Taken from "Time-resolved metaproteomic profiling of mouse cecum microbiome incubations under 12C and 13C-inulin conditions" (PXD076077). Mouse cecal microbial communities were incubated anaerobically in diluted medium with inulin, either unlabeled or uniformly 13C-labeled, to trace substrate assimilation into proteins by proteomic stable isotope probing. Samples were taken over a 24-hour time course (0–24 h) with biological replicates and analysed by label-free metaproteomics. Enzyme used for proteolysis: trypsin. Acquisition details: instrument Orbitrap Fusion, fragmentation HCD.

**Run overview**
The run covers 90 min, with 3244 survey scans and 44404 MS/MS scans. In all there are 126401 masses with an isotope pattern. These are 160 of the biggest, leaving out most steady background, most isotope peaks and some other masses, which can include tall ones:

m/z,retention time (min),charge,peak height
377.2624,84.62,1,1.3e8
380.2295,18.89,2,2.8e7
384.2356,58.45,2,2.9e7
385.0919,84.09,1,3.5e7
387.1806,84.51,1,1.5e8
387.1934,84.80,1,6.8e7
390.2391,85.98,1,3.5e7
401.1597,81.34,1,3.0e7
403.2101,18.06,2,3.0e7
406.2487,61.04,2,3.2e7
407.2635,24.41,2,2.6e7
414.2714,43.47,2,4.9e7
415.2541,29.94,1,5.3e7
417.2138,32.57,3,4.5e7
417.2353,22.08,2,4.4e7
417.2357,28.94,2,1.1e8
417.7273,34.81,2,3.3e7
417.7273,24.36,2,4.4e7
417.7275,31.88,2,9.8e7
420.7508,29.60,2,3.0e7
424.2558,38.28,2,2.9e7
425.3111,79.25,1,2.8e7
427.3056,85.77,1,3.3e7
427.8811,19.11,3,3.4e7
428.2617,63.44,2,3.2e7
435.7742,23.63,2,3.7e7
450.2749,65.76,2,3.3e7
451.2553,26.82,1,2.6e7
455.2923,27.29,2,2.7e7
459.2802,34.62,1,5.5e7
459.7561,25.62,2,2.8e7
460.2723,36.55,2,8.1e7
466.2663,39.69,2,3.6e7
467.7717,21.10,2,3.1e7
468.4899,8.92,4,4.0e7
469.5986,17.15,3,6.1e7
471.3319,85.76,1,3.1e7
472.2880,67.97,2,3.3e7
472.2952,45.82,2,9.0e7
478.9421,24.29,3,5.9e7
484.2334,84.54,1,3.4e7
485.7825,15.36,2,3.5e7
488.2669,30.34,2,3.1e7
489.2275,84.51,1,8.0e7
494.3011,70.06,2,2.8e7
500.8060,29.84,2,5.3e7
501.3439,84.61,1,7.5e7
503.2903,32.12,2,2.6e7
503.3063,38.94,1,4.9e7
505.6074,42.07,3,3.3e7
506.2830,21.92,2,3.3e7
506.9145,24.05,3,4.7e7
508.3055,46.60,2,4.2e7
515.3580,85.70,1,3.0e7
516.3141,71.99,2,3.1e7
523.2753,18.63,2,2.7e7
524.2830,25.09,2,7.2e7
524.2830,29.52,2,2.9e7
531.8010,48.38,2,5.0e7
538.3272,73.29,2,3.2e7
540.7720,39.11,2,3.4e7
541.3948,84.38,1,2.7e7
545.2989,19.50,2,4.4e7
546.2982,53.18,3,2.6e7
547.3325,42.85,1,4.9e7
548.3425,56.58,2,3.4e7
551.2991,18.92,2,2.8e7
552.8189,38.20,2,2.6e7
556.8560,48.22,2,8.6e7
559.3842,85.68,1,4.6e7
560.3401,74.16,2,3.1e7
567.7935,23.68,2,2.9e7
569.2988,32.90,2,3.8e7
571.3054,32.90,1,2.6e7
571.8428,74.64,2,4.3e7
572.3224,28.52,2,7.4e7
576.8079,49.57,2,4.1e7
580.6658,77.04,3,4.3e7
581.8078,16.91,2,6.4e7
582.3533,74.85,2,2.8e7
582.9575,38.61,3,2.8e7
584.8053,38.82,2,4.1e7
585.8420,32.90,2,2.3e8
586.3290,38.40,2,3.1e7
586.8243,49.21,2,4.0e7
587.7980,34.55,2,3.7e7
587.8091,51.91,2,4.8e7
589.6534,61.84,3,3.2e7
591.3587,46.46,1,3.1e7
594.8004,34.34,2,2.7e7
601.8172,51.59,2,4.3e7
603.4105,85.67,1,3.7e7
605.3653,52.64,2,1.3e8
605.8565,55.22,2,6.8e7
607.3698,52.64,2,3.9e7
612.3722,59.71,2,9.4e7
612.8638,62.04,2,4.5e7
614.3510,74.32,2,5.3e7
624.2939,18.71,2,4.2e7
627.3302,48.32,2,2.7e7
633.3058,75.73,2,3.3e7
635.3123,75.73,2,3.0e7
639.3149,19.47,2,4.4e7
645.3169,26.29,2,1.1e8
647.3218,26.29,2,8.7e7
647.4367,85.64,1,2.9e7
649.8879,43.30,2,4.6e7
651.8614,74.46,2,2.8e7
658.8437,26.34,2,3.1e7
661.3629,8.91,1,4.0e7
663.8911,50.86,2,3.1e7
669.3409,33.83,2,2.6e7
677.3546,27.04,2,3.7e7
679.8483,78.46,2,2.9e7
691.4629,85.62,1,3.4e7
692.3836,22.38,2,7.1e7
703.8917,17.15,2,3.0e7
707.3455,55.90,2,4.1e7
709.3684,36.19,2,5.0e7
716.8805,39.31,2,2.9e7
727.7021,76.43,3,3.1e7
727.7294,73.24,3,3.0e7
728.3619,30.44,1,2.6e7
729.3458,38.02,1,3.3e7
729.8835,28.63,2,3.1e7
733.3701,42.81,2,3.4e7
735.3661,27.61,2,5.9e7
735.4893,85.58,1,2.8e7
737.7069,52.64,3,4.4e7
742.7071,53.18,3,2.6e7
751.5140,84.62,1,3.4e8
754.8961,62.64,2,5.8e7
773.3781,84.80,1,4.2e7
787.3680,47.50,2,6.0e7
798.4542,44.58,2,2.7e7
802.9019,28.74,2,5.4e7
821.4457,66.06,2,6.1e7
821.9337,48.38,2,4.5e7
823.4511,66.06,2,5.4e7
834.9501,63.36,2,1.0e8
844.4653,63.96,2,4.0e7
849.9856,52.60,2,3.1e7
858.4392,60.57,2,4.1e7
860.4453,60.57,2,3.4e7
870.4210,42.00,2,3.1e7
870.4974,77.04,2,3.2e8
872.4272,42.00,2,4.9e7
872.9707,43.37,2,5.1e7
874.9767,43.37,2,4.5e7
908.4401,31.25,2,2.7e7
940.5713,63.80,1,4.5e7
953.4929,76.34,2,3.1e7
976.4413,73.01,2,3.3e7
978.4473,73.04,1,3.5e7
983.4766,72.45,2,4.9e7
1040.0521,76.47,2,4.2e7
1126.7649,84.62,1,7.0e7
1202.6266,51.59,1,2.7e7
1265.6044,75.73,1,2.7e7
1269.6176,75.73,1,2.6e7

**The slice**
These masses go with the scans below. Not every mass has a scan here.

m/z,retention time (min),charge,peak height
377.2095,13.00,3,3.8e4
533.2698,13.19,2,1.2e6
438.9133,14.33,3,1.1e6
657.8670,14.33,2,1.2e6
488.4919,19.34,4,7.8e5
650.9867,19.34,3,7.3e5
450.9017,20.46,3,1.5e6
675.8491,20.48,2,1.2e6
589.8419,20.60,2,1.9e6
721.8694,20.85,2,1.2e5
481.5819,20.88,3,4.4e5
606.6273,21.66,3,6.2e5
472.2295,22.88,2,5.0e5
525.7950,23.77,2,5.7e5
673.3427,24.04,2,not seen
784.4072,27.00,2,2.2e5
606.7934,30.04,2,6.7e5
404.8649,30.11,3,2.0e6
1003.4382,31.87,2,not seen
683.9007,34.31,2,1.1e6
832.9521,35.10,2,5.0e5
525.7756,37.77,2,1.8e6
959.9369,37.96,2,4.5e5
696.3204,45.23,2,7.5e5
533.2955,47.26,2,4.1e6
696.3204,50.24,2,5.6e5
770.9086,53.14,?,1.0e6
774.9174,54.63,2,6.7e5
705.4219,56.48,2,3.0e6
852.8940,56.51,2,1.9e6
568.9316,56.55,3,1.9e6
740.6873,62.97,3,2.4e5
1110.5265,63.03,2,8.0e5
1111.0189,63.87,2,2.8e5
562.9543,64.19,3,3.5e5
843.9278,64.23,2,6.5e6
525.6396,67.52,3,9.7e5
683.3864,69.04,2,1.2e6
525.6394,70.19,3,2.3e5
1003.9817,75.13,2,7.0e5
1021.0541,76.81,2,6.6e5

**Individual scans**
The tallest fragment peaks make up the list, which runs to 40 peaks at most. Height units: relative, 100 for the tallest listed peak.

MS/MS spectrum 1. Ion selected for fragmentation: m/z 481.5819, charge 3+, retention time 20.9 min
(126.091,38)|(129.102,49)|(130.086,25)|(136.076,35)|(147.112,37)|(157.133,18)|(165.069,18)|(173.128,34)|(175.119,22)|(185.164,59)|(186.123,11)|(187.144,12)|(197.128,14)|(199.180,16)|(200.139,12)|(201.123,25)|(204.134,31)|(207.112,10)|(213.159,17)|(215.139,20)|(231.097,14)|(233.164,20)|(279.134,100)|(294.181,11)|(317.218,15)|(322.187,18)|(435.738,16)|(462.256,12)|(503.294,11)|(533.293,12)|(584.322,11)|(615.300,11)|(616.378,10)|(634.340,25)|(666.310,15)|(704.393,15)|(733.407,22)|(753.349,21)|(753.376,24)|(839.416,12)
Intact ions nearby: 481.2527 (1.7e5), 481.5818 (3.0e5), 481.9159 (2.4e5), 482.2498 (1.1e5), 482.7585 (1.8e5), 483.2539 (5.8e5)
Best match: M(+15.99)QSPIHVTSEIGK [almost certain, 99%]
Labelled peaks: 129.102 [y1-H2O+], 130.086 [y1-NH3+], 147.112 [y1+], 186.123 [y2-H2O+], 204.134 [y2+], 317.218 [y3+], 435.738 [y8++], 533.293 [y5+], 584.322 [y11++], 634.340 [y6+], 733.407 [y7+]

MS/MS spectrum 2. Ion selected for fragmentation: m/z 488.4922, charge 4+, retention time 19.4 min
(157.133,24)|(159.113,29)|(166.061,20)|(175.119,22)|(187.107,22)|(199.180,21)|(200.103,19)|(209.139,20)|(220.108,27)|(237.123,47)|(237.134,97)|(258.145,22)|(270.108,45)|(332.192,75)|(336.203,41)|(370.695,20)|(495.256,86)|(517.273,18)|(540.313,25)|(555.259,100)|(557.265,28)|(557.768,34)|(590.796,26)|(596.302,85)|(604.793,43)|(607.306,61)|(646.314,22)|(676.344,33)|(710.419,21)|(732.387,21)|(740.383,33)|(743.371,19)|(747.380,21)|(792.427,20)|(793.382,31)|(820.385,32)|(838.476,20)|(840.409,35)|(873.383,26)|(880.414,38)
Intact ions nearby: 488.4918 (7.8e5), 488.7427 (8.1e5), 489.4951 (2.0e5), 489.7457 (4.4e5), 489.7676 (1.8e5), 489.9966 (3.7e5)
Best match: VHVHTEHPGDVFTYGQK [almost certain, 99%]
Labelled peaks: 209.139 [a2+], 237.134 [b2+], 258.145 [y2-NH3+], 270.108 [internal PGD], 332.192 [y3+], 336.203 [b3+], 495.256 [y4+], 555.259 [b10++], 596.302 [y5+], 604.793 [b11++], 743.371 [y6+], 840.409 [b7+]

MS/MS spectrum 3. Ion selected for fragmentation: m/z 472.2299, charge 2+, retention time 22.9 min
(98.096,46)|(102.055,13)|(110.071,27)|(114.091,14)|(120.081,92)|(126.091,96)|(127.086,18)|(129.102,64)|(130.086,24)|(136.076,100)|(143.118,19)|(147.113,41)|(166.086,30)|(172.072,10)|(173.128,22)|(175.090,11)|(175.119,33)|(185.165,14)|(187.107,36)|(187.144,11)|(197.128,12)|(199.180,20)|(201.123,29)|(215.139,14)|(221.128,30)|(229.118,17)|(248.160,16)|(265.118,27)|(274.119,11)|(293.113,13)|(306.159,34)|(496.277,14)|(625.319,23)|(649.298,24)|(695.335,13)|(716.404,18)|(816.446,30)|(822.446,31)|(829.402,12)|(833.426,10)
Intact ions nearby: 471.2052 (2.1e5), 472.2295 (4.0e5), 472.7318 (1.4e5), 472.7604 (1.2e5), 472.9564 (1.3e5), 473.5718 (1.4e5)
Best match: NGFETFTK [almost certain, 99%]
Labelled peaks: 102.055 [Imm-E], 120.081 [Imm-F], 129.102 [y1-H2O+], 130.086 [y1-NH3+], 147.113 [y1+], 172.072 [b2+], 248.160 [y2+], 496.277 [y4+], 625.319 [y5+], 829.402 [y7+]

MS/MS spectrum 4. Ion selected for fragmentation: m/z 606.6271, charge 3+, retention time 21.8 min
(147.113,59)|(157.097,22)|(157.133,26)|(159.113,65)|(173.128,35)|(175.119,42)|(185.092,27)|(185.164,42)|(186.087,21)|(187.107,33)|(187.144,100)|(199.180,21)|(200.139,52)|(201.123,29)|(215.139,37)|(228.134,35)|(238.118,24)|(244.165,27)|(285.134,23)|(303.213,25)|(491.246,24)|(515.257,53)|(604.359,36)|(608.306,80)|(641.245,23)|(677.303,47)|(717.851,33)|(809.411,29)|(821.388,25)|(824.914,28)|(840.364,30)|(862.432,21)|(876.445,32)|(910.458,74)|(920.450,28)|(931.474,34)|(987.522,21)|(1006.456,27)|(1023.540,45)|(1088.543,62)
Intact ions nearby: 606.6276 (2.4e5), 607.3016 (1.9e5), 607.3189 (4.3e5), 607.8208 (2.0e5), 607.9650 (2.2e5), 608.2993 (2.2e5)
Best match: PSAEGLGTVTNYHEGASK [about even, 60%]; else anything else [about even, 40%]
Labelled peaks: 147.113 [y1+], 157.097 [a2+], 185.092 [b2+], 228.134 [a3+], 238.118 [b3-H2O+], 491.246 [y5+], 1006.456 [y9+]

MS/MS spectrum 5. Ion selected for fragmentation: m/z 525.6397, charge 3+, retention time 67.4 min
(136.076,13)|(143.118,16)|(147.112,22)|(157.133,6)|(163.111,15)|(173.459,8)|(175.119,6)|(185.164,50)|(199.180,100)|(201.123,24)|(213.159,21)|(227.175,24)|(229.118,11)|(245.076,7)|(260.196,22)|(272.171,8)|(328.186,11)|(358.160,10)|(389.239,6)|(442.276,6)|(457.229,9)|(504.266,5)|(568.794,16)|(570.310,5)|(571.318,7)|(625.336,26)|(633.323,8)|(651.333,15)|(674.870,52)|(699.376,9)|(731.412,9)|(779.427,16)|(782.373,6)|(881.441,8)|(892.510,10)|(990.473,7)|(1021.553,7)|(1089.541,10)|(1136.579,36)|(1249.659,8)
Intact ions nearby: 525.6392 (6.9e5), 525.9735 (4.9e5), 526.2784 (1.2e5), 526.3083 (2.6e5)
Best match: not identified

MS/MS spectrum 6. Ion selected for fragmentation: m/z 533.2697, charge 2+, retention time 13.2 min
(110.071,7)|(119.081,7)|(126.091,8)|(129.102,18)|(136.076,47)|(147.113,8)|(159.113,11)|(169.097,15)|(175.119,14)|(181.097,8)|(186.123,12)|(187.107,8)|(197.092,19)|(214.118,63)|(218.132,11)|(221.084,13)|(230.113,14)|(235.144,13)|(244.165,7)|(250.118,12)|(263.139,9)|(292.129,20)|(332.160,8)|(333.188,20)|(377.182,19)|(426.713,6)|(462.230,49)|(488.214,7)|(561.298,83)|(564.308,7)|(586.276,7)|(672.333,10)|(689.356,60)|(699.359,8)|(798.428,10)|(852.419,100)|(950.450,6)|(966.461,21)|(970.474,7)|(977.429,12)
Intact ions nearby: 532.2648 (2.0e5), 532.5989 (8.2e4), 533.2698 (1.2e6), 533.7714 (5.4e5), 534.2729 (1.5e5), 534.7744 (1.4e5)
Best match: VNYQVESAR [almost certain, 99%]
Labelled peaks: 136.076 [Imm-Y], 175.119 [y1+], 186.123 [a2+], 197.092 [b2-NH3+], 214.118 [b2+], 292.129 [internal YQ], 333.188 [y3+], 377.182 [b3+], 426.713 [y7++], 462.230 [y4+], 488.214 [b4-NH3+], 561.298 [y5+], 672.333 [y6-NH3+], 689.356 [y6+], 852.419 [y7+], 966.461 [y8+]

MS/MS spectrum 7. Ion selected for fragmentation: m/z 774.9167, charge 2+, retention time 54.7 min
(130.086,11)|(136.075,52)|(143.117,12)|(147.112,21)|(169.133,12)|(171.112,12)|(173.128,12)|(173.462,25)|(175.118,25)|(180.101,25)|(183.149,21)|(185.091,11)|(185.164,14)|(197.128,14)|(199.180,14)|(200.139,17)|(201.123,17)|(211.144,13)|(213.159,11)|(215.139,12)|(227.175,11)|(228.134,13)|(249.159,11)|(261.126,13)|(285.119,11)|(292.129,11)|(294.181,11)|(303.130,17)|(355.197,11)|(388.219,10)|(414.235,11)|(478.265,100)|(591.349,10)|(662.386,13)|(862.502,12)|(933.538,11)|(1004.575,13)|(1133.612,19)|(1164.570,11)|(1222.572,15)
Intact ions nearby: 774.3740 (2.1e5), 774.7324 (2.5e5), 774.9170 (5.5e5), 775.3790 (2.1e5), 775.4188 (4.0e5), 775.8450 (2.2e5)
Best match: STNIEAATVAIPSFK [almost certain, 99%]
Labelled peaks: 130.086 [y1-NH3+], 147.112 [y1+], 285.119 [b3-H2O+], 294.181 [y2+], 303.130 [b3+], 478.265 [y4+], 591.349 [y5+], 662.386 [y6+], 862.502 [y8+], 933.538 [y9+], 1004.575 [y10+], 1133.612 [y11+]

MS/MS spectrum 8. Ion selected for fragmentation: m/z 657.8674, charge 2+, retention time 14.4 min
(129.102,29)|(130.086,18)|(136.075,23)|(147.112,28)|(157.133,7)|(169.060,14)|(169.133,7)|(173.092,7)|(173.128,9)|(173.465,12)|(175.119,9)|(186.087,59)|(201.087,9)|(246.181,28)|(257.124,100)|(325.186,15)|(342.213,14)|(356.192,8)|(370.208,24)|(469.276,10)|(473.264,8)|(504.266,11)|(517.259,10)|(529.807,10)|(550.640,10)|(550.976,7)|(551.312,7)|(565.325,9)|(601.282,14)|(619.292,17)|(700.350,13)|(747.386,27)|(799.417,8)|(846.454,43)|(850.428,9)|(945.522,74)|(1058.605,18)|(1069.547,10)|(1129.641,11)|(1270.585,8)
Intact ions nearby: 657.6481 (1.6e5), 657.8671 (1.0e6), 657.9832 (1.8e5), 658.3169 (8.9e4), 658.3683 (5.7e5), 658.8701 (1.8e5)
Best match: ANAIVVKDEEVK [almost certain, 99%]
Labelled peaks: 129.102 [y1-H2O+], 130.086 [y1-NH3+], 147.112 [y1+], 169.060 [b2-NH3+], 186.087 [b2+], 246.181 [y2+], 257.124 [b3+], 342.213 [a4+], 370.208 [b4+], 469.276 [b5+], 473.264 [y8++], 504.266 [y4+], 529.807 [y9++], 551.312 [b6-NH3+], 565.325 [y10++], 601.282 [y5-H2O+], 619.292 [y5+], 747.386 [y6+], 846.454 [y7+], 945.522 [y8+], 1058.605 [y9+], 1069.547 [b10+], 1129.641 [y10+]

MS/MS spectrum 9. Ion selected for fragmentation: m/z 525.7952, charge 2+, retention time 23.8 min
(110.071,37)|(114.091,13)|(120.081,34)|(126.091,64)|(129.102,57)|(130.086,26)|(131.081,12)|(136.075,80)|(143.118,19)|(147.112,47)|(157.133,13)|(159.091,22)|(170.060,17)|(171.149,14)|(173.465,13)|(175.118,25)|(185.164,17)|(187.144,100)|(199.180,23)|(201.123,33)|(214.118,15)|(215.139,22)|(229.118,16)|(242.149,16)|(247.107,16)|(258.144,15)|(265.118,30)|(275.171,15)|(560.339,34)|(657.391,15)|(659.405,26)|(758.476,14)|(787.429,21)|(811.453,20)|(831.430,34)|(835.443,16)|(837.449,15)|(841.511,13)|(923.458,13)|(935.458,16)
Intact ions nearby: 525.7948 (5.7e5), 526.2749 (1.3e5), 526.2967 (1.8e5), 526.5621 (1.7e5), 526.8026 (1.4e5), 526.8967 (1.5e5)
Best match: EYVVTAIQK [almost certain, 99%]
Labelled peaks: 129.102 [y1-H2O+], 130.086 [y1-NH3+], 136.075 [Imm-Y], 147.112 [y1+], 258.144 [y2-NH3+], 265.118 [a2+], 275.171 [y2+], 560.339 [y5+], 659.405 [y6+], 758.476 [y7+]

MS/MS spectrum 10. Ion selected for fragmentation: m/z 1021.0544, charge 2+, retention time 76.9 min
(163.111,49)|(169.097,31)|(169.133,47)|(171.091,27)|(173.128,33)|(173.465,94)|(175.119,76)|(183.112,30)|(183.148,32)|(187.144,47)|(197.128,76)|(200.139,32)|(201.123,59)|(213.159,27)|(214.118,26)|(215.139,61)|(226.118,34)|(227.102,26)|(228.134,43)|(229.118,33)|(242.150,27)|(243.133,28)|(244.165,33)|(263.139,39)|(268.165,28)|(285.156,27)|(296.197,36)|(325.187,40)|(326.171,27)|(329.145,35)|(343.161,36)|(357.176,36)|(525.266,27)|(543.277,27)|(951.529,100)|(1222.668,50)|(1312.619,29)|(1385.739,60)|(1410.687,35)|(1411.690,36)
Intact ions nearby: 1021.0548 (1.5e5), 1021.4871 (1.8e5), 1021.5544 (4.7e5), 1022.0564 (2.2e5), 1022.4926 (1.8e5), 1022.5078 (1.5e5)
Best match: LTVNDIYTVAPFGNLIYK [highly likely, 90%]
Labelled peaks: 187.144 [a2+], 197.128 [b2-H2O+], 215.139 [b2+], 268.165 [internal VAP], 285.156 [internal GNL], 296.197 [b3-H2O+], 329.145 [internal VND], 343.161 [internal NDI], 525.266 [b5-H2O+], 543.277 [b5+], 951.529 [y8+], 1385.739 [y12+]

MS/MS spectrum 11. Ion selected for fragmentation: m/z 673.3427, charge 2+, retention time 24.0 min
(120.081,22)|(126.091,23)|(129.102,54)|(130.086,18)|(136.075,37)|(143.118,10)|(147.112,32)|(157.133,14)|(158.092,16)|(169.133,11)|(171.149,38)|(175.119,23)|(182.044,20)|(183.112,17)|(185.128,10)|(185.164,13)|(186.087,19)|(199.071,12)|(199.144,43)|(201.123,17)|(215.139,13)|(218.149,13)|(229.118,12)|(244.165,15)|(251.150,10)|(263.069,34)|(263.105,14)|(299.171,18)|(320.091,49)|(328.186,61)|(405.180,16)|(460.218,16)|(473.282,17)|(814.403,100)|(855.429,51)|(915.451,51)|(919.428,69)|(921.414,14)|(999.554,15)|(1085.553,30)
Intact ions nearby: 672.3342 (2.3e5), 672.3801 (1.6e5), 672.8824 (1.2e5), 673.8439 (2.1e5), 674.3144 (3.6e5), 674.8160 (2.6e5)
Best match: VVEVPVGDAM(+15.99)TGR [highly likely, 90%]
Labelled peaks: 158.092 [y1-NH3+], 171.149 [a2+], 175.119 [y1+], 199.144 [b2+], 328.186 [b3+], 460.218 [y9++], 855.429 [y9-CH4SO+], 919.428 [y9+]

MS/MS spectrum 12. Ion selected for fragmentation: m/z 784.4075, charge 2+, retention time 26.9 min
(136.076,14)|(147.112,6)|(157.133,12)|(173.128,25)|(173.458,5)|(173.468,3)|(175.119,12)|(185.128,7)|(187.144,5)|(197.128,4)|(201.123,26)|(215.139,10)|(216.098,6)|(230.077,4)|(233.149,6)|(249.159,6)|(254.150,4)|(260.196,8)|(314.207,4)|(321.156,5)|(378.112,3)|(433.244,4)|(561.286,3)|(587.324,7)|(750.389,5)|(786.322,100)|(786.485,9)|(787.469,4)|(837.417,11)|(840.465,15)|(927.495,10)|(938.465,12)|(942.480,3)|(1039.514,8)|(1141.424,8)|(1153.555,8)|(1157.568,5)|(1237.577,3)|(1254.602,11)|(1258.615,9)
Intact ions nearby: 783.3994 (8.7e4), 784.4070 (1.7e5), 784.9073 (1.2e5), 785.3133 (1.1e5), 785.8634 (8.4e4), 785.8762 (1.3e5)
Best match: TVITNTTSYANVQR [almost certain, 99%]
Labelled peaks: 136.076 [Imm-Y], 173.128 [a2+], 175.119 [y1+], 201.123 [b2+], 314.207 [b3+], 587.324 [y5+], 750.389 [y6+], 837.417 [y7+], 938.465 [y8+], 1039.514 [y9+], 1153.555 [y10+], 1237.577 [y11-NH3+], 1254.602 [y11+]

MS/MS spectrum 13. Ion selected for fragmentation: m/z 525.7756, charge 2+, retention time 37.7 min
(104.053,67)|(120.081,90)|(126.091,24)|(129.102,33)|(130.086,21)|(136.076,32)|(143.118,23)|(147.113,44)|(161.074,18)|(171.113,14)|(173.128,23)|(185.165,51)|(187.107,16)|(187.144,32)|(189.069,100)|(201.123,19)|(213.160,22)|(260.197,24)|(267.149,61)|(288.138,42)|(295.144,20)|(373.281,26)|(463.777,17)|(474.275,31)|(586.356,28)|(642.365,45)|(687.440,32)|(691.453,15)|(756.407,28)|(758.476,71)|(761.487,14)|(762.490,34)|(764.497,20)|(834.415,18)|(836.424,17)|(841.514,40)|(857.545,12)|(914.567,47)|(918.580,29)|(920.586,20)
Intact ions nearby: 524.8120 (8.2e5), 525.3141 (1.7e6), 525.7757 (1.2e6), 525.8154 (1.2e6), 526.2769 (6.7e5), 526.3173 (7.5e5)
Best match: FFNPAPVMK [almost certain, 99%]
Labelled peaks: 104.053 [Imm-M], 120.081 [Imm-F], 129.102 [y1-H2O+], 130.086 [y1-NH3+], 147.113 [y1+], 267.149 [a2+], 295.144 [b2+], 474.275 [y4+], 642.365 [y6+], 756.407 [y7+]

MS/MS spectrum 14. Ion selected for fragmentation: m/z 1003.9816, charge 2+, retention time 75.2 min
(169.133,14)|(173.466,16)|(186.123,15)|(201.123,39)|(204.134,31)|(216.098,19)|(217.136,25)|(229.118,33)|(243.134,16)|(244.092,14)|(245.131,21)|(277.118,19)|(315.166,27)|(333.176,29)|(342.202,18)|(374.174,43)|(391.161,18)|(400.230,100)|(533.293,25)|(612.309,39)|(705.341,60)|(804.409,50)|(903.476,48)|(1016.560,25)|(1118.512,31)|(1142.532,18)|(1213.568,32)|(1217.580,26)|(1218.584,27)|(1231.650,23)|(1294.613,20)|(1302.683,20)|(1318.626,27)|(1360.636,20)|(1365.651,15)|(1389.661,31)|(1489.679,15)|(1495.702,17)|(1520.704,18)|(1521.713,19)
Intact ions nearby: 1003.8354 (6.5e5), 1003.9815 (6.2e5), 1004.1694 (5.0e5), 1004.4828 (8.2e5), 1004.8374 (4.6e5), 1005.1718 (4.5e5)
Best match: no peptide assigned

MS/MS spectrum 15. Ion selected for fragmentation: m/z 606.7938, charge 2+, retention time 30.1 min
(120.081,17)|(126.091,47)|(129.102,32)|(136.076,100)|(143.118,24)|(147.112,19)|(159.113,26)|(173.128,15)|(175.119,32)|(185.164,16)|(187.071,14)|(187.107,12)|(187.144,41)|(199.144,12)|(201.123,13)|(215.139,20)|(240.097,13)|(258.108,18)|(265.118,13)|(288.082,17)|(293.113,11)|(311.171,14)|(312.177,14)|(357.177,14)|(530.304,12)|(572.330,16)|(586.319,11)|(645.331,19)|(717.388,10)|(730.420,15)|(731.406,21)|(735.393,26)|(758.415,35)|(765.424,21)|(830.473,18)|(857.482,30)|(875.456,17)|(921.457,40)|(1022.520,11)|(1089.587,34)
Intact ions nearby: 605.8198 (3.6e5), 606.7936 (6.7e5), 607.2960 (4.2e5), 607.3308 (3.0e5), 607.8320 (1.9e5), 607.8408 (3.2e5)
Best match: AGYGEYFIHR [almost certain, 99%]
Labelled peaks: 120.081 [Imm-F], 136.076 [Imm-Y], 175.119 [y1+], 312.177 [y2+], 572.330 [y4+], 735.393 [y5+], 921.457 [y7+]

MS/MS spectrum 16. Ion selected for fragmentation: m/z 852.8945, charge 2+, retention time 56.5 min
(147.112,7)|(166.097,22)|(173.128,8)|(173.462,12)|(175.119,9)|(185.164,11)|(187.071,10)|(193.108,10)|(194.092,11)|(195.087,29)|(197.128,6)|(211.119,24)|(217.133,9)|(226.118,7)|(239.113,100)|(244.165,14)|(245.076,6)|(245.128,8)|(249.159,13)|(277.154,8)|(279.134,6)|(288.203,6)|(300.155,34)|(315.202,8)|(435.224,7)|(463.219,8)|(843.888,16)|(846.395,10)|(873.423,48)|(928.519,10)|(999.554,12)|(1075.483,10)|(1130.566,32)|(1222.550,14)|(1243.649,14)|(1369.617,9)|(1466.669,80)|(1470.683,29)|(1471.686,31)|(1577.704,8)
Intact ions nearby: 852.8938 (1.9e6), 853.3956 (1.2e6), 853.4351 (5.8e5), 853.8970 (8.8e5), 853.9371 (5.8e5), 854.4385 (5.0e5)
Best match: HTPFFSDYRPQFY [highly likely, 90%]
Labelled peaks: 211.119 [a2+], 217.133 [internal PF-CO], 226.118 [internal PQ], 239.113 [b2+], 245.128 [internal PF], 843.888 [prec-H2O++], 873.423 [y6+], 1075.483 [y8+], 1222.550 [y9+], 1369.617 [y10+], 1466.669 [y11+]

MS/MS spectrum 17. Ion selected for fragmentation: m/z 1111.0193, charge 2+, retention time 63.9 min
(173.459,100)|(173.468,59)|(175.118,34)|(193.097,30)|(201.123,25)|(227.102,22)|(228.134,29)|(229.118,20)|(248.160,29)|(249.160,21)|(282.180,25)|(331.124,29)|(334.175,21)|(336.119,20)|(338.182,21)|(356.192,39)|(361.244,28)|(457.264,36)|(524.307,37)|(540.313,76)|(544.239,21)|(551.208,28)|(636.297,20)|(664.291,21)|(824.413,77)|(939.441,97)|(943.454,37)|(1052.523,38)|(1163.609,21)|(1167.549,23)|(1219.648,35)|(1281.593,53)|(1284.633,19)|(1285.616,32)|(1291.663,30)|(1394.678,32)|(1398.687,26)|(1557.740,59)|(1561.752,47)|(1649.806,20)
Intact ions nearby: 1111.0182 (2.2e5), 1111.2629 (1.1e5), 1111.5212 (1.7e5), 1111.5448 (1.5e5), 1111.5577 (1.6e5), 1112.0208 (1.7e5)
Best match: GYDSAGIYLNDLN(+0.98)GNEYLTK [almost certain, 99%]
Labelled peaks: 193.097 [a2+], 201.123 [internal DL-CO], 228.134 [internal LN], 229.118 [internal DL], 248.160 [y2+], 331.124 [internal DSAG], 334.175 [internal GIY], 336.119 [b3+], 361.244 [y3+], 524.307 [y4+], 551.208 [b6+], 636.297 [a7+], 664.291 [b7+], 824.413 [y7+], 939.441 [y8+], 943.454 [y17++], 1052.523 [y9+], 1167.549 [y10+], 1281.593 [y11+], 1394.678 [y12+], 1557.740 [y13+]

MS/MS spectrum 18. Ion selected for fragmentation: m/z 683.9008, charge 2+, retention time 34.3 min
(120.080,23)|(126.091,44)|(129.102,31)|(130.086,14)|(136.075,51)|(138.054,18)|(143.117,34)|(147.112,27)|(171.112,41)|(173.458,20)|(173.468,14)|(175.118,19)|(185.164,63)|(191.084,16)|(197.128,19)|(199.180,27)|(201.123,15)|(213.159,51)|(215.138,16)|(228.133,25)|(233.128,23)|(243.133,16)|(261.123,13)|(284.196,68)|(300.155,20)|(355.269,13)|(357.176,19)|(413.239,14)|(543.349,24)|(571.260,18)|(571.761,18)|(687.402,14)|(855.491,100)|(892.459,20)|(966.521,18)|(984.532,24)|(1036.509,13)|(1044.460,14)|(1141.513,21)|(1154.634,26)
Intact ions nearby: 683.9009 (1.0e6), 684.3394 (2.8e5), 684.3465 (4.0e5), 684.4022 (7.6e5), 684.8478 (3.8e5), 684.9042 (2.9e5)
Best match: VIAVEPAGSPVLSK [almost certain, 99%]
Labelled peaks: 129.102 [y1-H2O+], 130.086 [y1-NH3+], 143.117 [internal AV-CO], 147.112 [y1+], 171.112 [internal AV], 185.164 [a2+], 197.128 [internal PV], 201.123 [internal LS], 213.159 [b2+], 284.196 [b3+], 300.155 [internal AVE], 413.239 [internal IAVE], 543.349 [y5+], 687.402 [y7+], 855.491 [y9+], 966.521 [y10-H2O+], 984.532 [y10+], 1154.634 [y12+]

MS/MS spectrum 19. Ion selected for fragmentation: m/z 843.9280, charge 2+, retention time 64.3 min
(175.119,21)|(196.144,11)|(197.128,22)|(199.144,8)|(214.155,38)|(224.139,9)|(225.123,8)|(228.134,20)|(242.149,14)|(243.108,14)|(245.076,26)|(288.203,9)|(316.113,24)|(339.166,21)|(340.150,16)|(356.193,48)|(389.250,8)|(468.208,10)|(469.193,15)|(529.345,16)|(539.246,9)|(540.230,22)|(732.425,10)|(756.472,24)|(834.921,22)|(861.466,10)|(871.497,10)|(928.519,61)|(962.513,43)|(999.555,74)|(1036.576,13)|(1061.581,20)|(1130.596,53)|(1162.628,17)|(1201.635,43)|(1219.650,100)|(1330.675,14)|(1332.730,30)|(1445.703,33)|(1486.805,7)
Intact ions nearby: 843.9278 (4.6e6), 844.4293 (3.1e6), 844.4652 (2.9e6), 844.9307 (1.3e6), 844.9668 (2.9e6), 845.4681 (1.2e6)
Best match: QLDEAMAGDNIGALLR [almost certain, 99%]
Labelled peaks: 175.119 [y1+], 214.155 [a2+], 224.139 [b2-H2O+], 225.123 [b2-NH3+], 242.149 [b2+], 245.076 [internal DE], 288.203 [y2+], 316.113 [internal DEA], 339.166 [b3-H2O+], 340.150 [b3-NH3+], 468.208 [b4-H2O+], 469.193 [b4-NH3+], 529.345 [y5+], 539.246 [b5-H2O+], 540.230 [b5-NH3+], 756.472 [y7+], 834.921 [prec-H2O++], 871.497 [y8+], 928.519 [y9+], 999.555 [y10+], 1130.596 [y11+], 1201.635 [y12+], 1330.675 [y13+], 1445.703 [y14+]
Further peaks fit a co-eluting peptide: LNQIGTVTETLETIR, charge 2, m/z 844.47; its peaks: 228.134 [b2+], 356.193 [b3+], 389.250 [y3+], 732.425 [y6+], 861.466 [y7+], 962.513 [y8+], 1061.581 [y9+], 1162.628 [y10+], 1219.650 [y11+], 1332.730 [y12+]

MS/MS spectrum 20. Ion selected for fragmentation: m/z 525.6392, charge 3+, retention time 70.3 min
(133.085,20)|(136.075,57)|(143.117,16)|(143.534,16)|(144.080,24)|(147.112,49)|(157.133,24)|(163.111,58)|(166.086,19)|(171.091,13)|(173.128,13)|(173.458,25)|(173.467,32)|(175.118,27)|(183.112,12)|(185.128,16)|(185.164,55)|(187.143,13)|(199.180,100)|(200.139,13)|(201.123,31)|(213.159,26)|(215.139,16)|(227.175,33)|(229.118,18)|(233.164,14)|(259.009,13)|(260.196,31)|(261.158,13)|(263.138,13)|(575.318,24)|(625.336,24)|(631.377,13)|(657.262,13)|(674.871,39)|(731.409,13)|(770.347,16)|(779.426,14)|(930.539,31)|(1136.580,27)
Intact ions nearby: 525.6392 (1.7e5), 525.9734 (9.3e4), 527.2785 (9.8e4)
Best match: no peptide assigned

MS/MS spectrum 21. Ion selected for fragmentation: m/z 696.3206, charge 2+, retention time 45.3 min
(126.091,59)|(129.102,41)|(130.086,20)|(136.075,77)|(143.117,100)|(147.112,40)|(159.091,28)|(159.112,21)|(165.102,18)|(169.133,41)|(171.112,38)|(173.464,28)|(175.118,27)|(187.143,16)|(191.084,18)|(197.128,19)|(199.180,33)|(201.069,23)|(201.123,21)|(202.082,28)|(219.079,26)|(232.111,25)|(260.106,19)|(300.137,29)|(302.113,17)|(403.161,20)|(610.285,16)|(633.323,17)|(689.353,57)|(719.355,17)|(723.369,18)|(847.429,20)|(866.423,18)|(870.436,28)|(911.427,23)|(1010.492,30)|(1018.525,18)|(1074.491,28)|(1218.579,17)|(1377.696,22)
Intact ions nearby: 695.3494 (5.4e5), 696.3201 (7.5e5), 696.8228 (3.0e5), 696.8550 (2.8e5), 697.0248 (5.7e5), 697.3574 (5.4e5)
Best match: MSVYDNM(+15.99)AFGLK [highly likely, 90%]
Labelled peaks: 129.102 [y1-H2O+], 130.086 [y1-NH3+], 136.075 [Imm-Y], 147.112 [y1+], 191.084 [a2+], 201.069 [b2-H2O+], 219.079 [b2+], 300.137 [b3-H2O+], 847.429 [y8-CH4SO+], 911.427 [y8+], 1010.492 [y9-CH4SO+], 1074.491 [y9+]

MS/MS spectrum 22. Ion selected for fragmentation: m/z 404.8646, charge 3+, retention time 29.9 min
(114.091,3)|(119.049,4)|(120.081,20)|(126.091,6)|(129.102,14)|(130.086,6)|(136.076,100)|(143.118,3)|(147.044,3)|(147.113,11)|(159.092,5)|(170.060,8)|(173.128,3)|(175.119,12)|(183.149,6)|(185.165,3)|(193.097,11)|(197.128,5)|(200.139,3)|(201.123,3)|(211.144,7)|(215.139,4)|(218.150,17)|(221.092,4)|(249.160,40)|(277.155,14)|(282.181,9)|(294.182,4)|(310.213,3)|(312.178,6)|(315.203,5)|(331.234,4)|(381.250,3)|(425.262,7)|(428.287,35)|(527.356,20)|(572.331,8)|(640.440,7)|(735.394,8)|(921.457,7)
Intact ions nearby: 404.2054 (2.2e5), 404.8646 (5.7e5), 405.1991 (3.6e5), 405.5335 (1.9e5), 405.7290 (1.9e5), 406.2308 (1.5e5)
Same neutral mass as scan 15, in a different charge state and at about the same time. Recurring here: that scan's y1+, y2+, y4+, y5+ and y7+.
Best match: AGYGEYFIHR [almost certain, 99%]
Labelled peaks: 120.081 [Imm-F], 136.076 [Imm-Y], 175.119 [y1+], 312.178 [y2+], 425.262 [y3+], 572.331 [y4+], 735.394 [y5+], 921.457 [y7+]

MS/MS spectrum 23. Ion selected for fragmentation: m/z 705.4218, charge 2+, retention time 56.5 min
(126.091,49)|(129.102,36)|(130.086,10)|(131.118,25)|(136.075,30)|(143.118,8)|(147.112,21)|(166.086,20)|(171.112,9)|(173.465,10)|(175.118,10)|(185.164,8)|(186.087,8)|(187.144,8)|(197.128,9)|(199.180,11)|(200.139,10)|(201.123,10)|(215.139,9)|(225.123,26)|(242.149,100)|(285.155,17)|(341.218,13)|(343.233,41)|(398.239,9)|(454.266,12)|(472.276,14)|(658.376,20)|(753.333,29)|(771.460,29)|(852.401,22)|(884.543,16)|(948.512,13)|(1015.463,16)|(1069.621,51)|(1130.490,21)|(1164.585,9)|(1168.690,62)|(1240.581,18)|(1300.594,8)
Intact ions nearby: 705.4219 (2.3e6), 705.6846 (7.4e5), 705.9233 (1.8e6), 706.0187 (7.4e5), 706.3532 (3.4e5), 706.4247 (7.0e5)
Best match: IQVGQILSVEPVK [almost certain, 99%]
Labelled peaks: 129.102 [y1-H2O+], 130.086 [y1-NH3+], 147.112 [y1+], 186.087 [internal GQ], 197.128 [internal PV], 201.123 [internal LS], 225.123 [b2-NH3+], 242.149 [b2+], 285.155 [internal QVG], 341.218 [b3+], 343.233 [y3+], 398.239 [b4+], 454.266 [y4-H2O+], 472.276 [y4+], 658.376 [y6+], 771.460 [y7+], 884.543 [y8+], 1069.621 [y10+], 1168.690 [y11+]

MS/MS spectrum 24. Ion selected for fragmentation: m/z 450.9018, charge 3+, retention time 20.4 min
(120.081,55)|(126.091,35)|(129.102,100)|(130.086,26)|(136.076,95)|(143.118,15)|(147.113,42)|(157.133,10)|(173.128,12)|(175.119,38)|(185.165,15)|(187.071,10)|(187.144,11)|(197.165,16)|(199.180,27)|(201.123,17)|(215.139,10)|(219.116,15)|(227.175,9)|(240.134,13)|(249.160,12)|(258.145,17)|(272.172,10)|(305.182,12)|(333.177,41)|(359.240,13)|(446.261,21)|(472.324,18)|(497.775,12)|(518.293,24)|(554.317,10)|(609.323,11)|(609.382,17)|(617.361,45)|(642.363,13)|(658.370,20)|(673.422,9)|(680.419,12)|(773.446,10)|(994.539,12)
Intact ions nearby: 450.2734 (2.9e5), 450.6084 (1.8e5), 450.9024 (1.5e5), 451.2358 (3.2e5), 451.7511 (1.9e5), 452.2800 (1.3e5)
Best match: LKADAENYLGEK [highly likely, 90%]
Labelled peaks: 129.102 [y1-H2O+], 130.086 [y1-NH3+], 136.076 [Imm-Y], 147.113 [y1+], 258.145 [y2-H2O+], 333.177 [y3+], 446.261 [y4+], 609.323 [y5+]

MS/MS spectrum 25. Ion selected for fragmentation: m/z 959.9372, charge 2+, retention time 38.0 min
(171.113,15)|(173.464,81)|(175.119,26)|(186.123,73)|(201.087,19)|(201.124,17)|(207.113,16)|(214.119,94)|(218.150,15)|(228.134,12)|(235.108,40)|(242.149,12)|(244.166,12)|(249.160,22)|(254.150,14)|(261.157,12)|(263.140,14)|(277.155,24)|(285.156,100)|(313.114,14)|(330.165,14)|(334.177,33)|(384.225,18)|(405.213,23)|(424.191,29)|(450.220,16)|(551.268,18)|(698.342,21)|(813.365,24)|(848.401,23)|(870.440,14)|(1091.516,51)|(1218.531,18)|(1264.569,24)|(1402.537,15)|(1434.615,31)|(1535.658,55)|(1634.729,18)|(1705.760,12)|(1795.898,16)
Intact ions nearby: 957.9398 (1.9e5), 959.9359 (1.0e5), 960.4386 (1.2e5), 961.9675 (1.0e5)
Best match: NVAVTSENYQDFTDSTK [almost certain, 99%]
Labelled peaks: 171.113 [internal VA], 186.123 [a2+], 201.124 [internal VT], 214.119 [b2+], 285.156 [b3+], 384.225 [b4+], 450.220 [y4+], 551.268 [y5+], 698.342 [y6+], 813.365 [y7+], 1218.531 [y10+], 1434.615 [y12+], 1535.658 [y13+], 1634.729 [y14+], 1705.760 [y15+]

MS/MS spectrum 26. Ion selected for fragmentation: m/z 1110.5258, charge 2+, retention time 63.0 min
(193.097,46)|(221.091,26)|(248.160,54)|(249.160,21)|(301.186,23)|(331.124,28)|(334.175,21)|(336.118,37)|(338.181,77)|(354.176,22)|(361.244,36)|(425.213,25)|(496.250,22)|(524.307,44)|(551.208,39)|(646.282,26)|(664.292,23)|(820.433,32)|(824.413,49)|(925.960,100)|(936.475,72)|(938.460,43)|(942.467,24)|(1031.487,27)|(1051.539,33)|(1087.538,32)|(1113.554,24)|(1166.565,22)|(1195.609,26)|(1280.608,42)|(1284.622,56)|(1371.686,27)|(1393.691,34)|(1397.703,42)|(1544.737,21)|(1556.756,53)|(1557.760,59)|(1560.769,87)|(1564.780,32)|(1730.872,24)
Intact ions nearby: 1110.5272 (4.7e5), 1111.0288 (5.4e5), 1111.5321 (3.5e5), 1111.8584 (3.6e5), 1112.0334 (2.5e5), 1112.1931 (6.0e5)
Compared with scan 17, this peptide measures about 0.99 Da lighter. Recurring here: that scan's b3+, b6+, b7+, y2+, y3+, y4+ and y7+. Shifted by that mass: scan 17's y8+ to 938.460, y9+ to 1051.539, y10+ to 1166.565, y11+ to 1280.608, y12+ to 1393.691.
Best match: GYDSAGIYLNDLNGNEYLTK [almost certain, 99%]
Labelled peaks: 193.097 [a2+], 221.091 [b2+], 248.160 [y2+], 331.124 [internal DSAG], 334.175 [internal GIY], 336.118 [b3+], 361.244 [y3+], 524.307 [y4+], 551.208 [b6+], 646.282 [b7-H2O+], 664.292 [b7+], 824.413 [y7+], 938.460 [y8+], 1051.539 [y9+], 1166.565 [y10+], 1280.608 [y11+], 1393.691 [y12+], 1556.756 [y13+], 1557.760 [y13+ iso1]

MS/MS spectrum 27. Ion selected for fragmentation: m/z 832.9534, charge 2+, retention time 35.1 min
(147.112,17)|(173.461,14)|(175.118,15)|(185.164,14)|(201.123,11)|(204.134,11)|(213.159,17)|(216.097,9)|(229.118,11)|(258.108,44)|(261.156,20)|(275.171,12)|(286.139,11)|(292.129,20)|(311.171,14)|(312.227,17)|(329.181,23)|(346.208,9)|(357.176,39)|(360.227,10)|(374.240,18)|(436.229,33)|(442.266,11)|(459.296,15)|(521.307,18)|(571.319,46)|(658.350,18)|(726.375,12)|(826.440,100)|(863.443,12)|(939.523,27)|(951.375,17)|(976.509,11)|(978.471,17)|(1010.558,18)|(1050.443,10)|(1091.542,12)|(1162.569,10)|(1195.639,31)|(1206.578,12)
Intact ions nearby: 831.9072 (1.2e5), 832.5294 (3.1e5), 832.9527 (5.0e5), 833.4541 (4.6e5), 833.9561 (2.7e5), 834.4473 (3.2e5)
Best match: AGEVIGQALPASPGAAAGK [almost certain, 99%]
Labelled peaks: 147.112 [y1+], 185.164 [internal VI-CO], 201.123 [internal EV-CO], 204.134 [y2+], 213.159 [internal VI], 229.118 [internal EV], 258.108 [b3+], 275.171 [y3+], 286.139 [internal GEV], 329.181 [y4-NH3+], 346.208 [y4+], 357.176 [b4+], 571.319 [y7+], 658.350 [y8+], 726.375 [b8+], 826.440 [y10+], 939.523 [y11+], 1010.558 [y12+], 1195.639 [y14+]

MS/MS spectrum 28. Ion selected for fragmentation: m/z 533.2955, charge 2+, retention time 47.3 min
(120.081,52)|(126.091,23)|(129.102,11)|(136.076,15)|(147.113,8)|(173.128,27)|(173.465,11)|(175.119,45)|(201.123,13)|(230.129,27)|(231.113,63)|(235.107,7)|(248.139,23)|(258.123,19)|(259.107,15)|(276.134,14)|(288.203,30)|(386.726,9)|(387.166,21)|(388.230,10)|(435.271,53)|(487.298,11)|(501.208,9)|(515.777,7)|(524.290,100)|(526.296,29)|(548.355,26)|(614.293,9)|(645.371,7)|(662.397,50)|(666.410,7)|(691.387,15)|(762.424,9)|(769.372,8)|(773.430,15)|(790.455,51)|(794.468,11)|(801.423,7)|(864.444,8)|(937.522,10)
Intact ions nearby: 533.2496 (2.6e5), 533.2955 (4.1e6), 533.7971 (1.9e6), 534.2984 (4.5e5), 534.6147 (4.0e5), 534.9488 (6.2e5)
Best match: QFQNLFIR [almost certain, 99%]
Labelled peaks: 120.081 [Imm-F], 175.119 [y1+], 248.139 [a2+], 258.123 [b2-H2O+], 259.107 [b2-NH3+], 276.134 [b2+], 288.203 [y2+], 387.166 [b3-NH3+], 435.271 [y3+], 501.208 [b4-NH3+], 524.290 [prec-H2O++], 548.355 [y4+], 614.293 [b5-NH3+], 645.371 [y5-NH3+], 662.397 [y5+], 773.430 [y6-NH3+], 790.455 [y6+], 937.522 [y7+]

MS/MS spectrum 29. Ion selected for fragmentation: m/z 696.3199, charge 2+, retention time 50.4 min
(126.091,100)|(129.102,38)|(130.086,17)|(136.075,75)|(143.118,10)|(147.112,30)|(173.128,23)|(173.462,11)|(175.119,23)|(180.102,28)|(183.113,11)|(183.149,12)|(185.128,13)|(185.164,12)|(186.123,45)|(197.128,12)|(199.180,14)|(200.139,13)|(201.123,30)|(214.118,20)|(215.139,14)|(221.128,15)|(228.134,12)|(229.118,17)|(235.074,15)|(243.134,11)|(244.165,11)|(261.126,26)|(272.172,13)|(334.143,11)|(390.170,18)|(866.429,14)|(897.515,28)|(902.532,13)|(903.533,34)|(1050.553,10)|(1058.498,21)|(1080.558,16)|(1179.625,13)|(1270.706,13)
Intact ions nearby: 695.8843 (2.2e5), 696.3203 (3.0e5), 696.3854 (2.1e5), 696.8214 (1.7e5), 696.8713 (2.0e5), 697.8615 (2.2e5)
Best match: M(+15.99)SVYDNMAFGLK [about even, 45%]; else anything else [about even, 55%]
Labelled peaks: 129.102 [y1-H2O+], 130.086 [y1-NH3+], 136.075 [Imm-Y], 147.112 [y1+], 235.074 [b2+], 334.143 [b3+], 1058.498 [y9+]

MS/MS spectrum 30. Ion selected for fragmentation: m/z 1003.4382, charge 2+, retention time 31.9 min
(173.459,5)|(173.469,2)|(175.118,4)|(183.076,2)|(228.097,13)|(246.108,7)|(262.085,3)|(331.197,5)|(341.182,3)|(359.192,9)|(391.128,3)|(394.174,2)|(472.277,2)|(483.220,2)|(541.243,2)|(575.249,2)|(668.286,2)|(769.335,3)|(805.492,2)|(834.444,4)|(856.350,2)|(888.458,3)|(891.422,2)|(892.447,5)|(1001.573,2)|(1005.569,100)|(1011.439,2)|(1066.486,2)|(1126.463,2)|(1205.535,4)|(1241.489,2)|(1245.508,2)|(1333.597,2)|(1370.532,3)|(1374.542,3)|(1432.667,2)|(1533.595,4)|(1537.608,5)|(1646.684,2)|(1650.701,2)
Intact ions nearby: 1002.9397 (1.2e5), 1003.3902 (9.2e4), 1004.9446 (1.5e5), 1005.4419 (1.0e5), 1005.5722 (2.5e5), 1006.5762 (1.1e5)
Best match: SSAILYEDDNQTNDYEK selected as M+1 [almost certain, 99%]
Labelled peaks: 228.097 [b3-H2O+], 246.108 [b3+], 331.197 [a4+], 341.182 [b4-H2O+], 359.192 [b4+], 472.277 [b5+], 668.286 [y5+], 769.335 [y6+], 1011.439 [y8+], 1126.463 [y9+], 1241.489 [y10+], 1370.532 [y11+], 1533.595 [y12+], 1646.684 [y13+]

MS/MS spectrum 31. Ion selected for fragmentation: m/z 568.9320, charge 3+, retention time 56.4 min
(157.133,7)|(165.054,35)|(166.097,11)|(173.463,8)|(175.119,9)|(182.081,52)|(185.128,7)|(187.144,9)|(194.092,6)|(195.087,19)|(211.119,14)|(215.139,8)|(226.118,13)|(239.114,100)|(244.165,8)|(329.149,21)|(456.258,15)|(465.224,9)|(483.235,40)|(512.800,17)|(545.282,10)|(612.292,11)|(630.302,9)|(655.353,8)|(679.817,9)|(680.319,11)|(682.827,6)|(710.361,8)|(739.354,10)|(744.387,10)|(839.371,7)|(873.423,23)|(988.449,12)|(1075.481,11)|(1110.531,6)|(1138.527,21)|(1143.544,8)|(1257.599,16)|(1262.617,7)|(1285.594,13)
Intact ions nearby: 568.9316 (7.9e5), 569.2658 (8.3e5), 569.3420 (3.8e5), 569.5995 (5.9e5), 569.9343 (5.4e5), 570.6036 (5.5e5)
The same neutral mass as scan 16, at another charge and at about the same time. Shared peaks include that scan's b2+, y6+ and y8+.
Best match: HTPFFSDYRPQFY [almost certain, 99%]
Labelled peaks: 182.081 [y1+], 211.119 [a2+], 226.118 [internal PQ], 239.114 [b2+], 329.149 [y2+], 465.224 [b4-H2O+], 483.235 [b4+], 545.282 [internal YRPQ], 612.292 [b5-H2O+], 630.302 [b5+], 679.817 [b11-H2O++], 680.319 [b11-H2O++ iso1], 710.361 [y5+], 873.423 [y6+], 988.449 [y7+], 1075.481 [y8+]

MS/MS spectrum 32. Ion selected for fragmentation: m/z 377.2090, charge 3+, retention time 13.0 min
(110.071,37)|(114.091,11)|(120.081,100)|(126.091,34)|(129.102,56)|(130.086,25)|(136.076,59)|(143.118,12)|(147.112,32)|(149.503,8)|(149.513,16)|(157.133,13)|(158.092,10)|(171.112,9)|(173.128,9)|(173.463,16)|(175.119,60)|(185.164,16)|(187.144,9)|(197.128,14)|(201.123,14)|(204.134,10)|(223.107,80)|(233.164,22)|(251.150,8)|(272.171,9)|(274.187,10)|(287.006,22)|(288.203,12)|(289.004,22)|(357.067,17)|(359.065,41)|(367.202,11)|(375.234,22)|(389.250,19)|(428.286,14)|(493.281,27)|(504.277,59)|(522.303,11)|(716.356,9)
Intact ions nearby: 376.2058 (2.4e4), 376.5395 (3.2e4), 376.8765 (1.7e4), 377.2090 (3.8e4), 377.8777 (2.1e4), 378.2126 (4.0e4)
Best match: unknown

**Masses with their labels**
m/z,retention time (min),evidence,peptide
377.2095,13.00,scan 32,not assigned
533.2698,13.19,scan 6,VNYQVESAR
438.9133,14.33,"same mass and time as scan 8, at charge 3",ANAIVVKDEEVK
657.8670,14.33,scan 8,ANAIVVKDEEVK
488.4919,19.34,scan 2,VHVHTEHPGDVFTYGQK
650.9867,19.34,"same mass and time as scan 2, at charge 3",VHVHTEHPGDVFTYGQK
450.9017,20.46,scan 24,LKADAENYLGEK
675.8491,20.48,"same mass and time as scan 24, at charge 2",LKADAENYLGEK
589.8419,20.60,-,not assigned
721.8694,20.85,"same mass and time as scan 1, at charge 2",M(+15.99)QSPIHVTSEIGK
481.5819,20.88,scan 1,M(+15.99)QSPIHVTSEIGK
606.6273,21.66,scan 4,PSAEGLGTVTNYHEGASK (uncertain)
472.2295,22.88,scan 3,NGFETFTK
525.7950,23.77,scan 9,EYVVTAIQK
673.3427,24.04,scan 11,VVEVPVGDAM(+15.99)TGR
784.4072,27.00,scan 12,TVITNTTSYANVQR
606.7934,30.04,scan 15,AGYGEYFIHR
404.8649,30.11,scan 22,AGYGEYFIHR
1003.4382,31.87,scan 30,SSAILYEDDNQTNDYEK selected as M+1
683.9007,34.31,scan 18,VIAVEPAGSPVLSK
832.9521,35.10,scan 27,AGEVIGQALPASPGAAAGK
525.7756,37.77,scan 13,FFNPAPVMK
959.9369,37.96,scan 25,NVAVTSENYQDFTDSTK
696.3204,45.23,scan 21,MSVYDNM(+15.99)AFGLK
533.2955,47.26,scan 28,QFQNLFIR
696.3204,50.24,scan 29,M(+15.99)SVYDNMAFGLK (only a guess)
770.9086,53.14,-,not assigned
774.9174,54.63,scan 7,STNIEAATVAIPSFK
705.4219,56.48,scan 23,IQVGQILSVEPVK
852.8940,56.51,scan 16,HTPFFSDYRPQFY
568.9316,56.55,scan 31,HTPFFSDYRPQFY
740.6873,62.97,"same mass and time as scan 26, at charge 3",GYDSAGIYLNDLNGNEYLTK
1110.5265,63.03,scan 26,GYDSAGIYLNDLNGNEYLTK
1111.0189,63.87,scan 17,GYDSAGIYLNDLN(+0.98)GNEYLTK
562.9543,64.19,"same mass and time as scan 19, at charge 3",QLDEAMAGDNIGALLR
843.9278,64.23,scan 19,QLDEAMAGDNIGALLR
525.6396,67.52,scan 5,not assigned
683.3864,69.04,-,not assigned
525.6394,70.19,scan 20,not assigned
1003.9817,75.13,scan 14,not assigned
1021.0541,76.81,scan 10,LTVNDIYTVAPFGNLIYK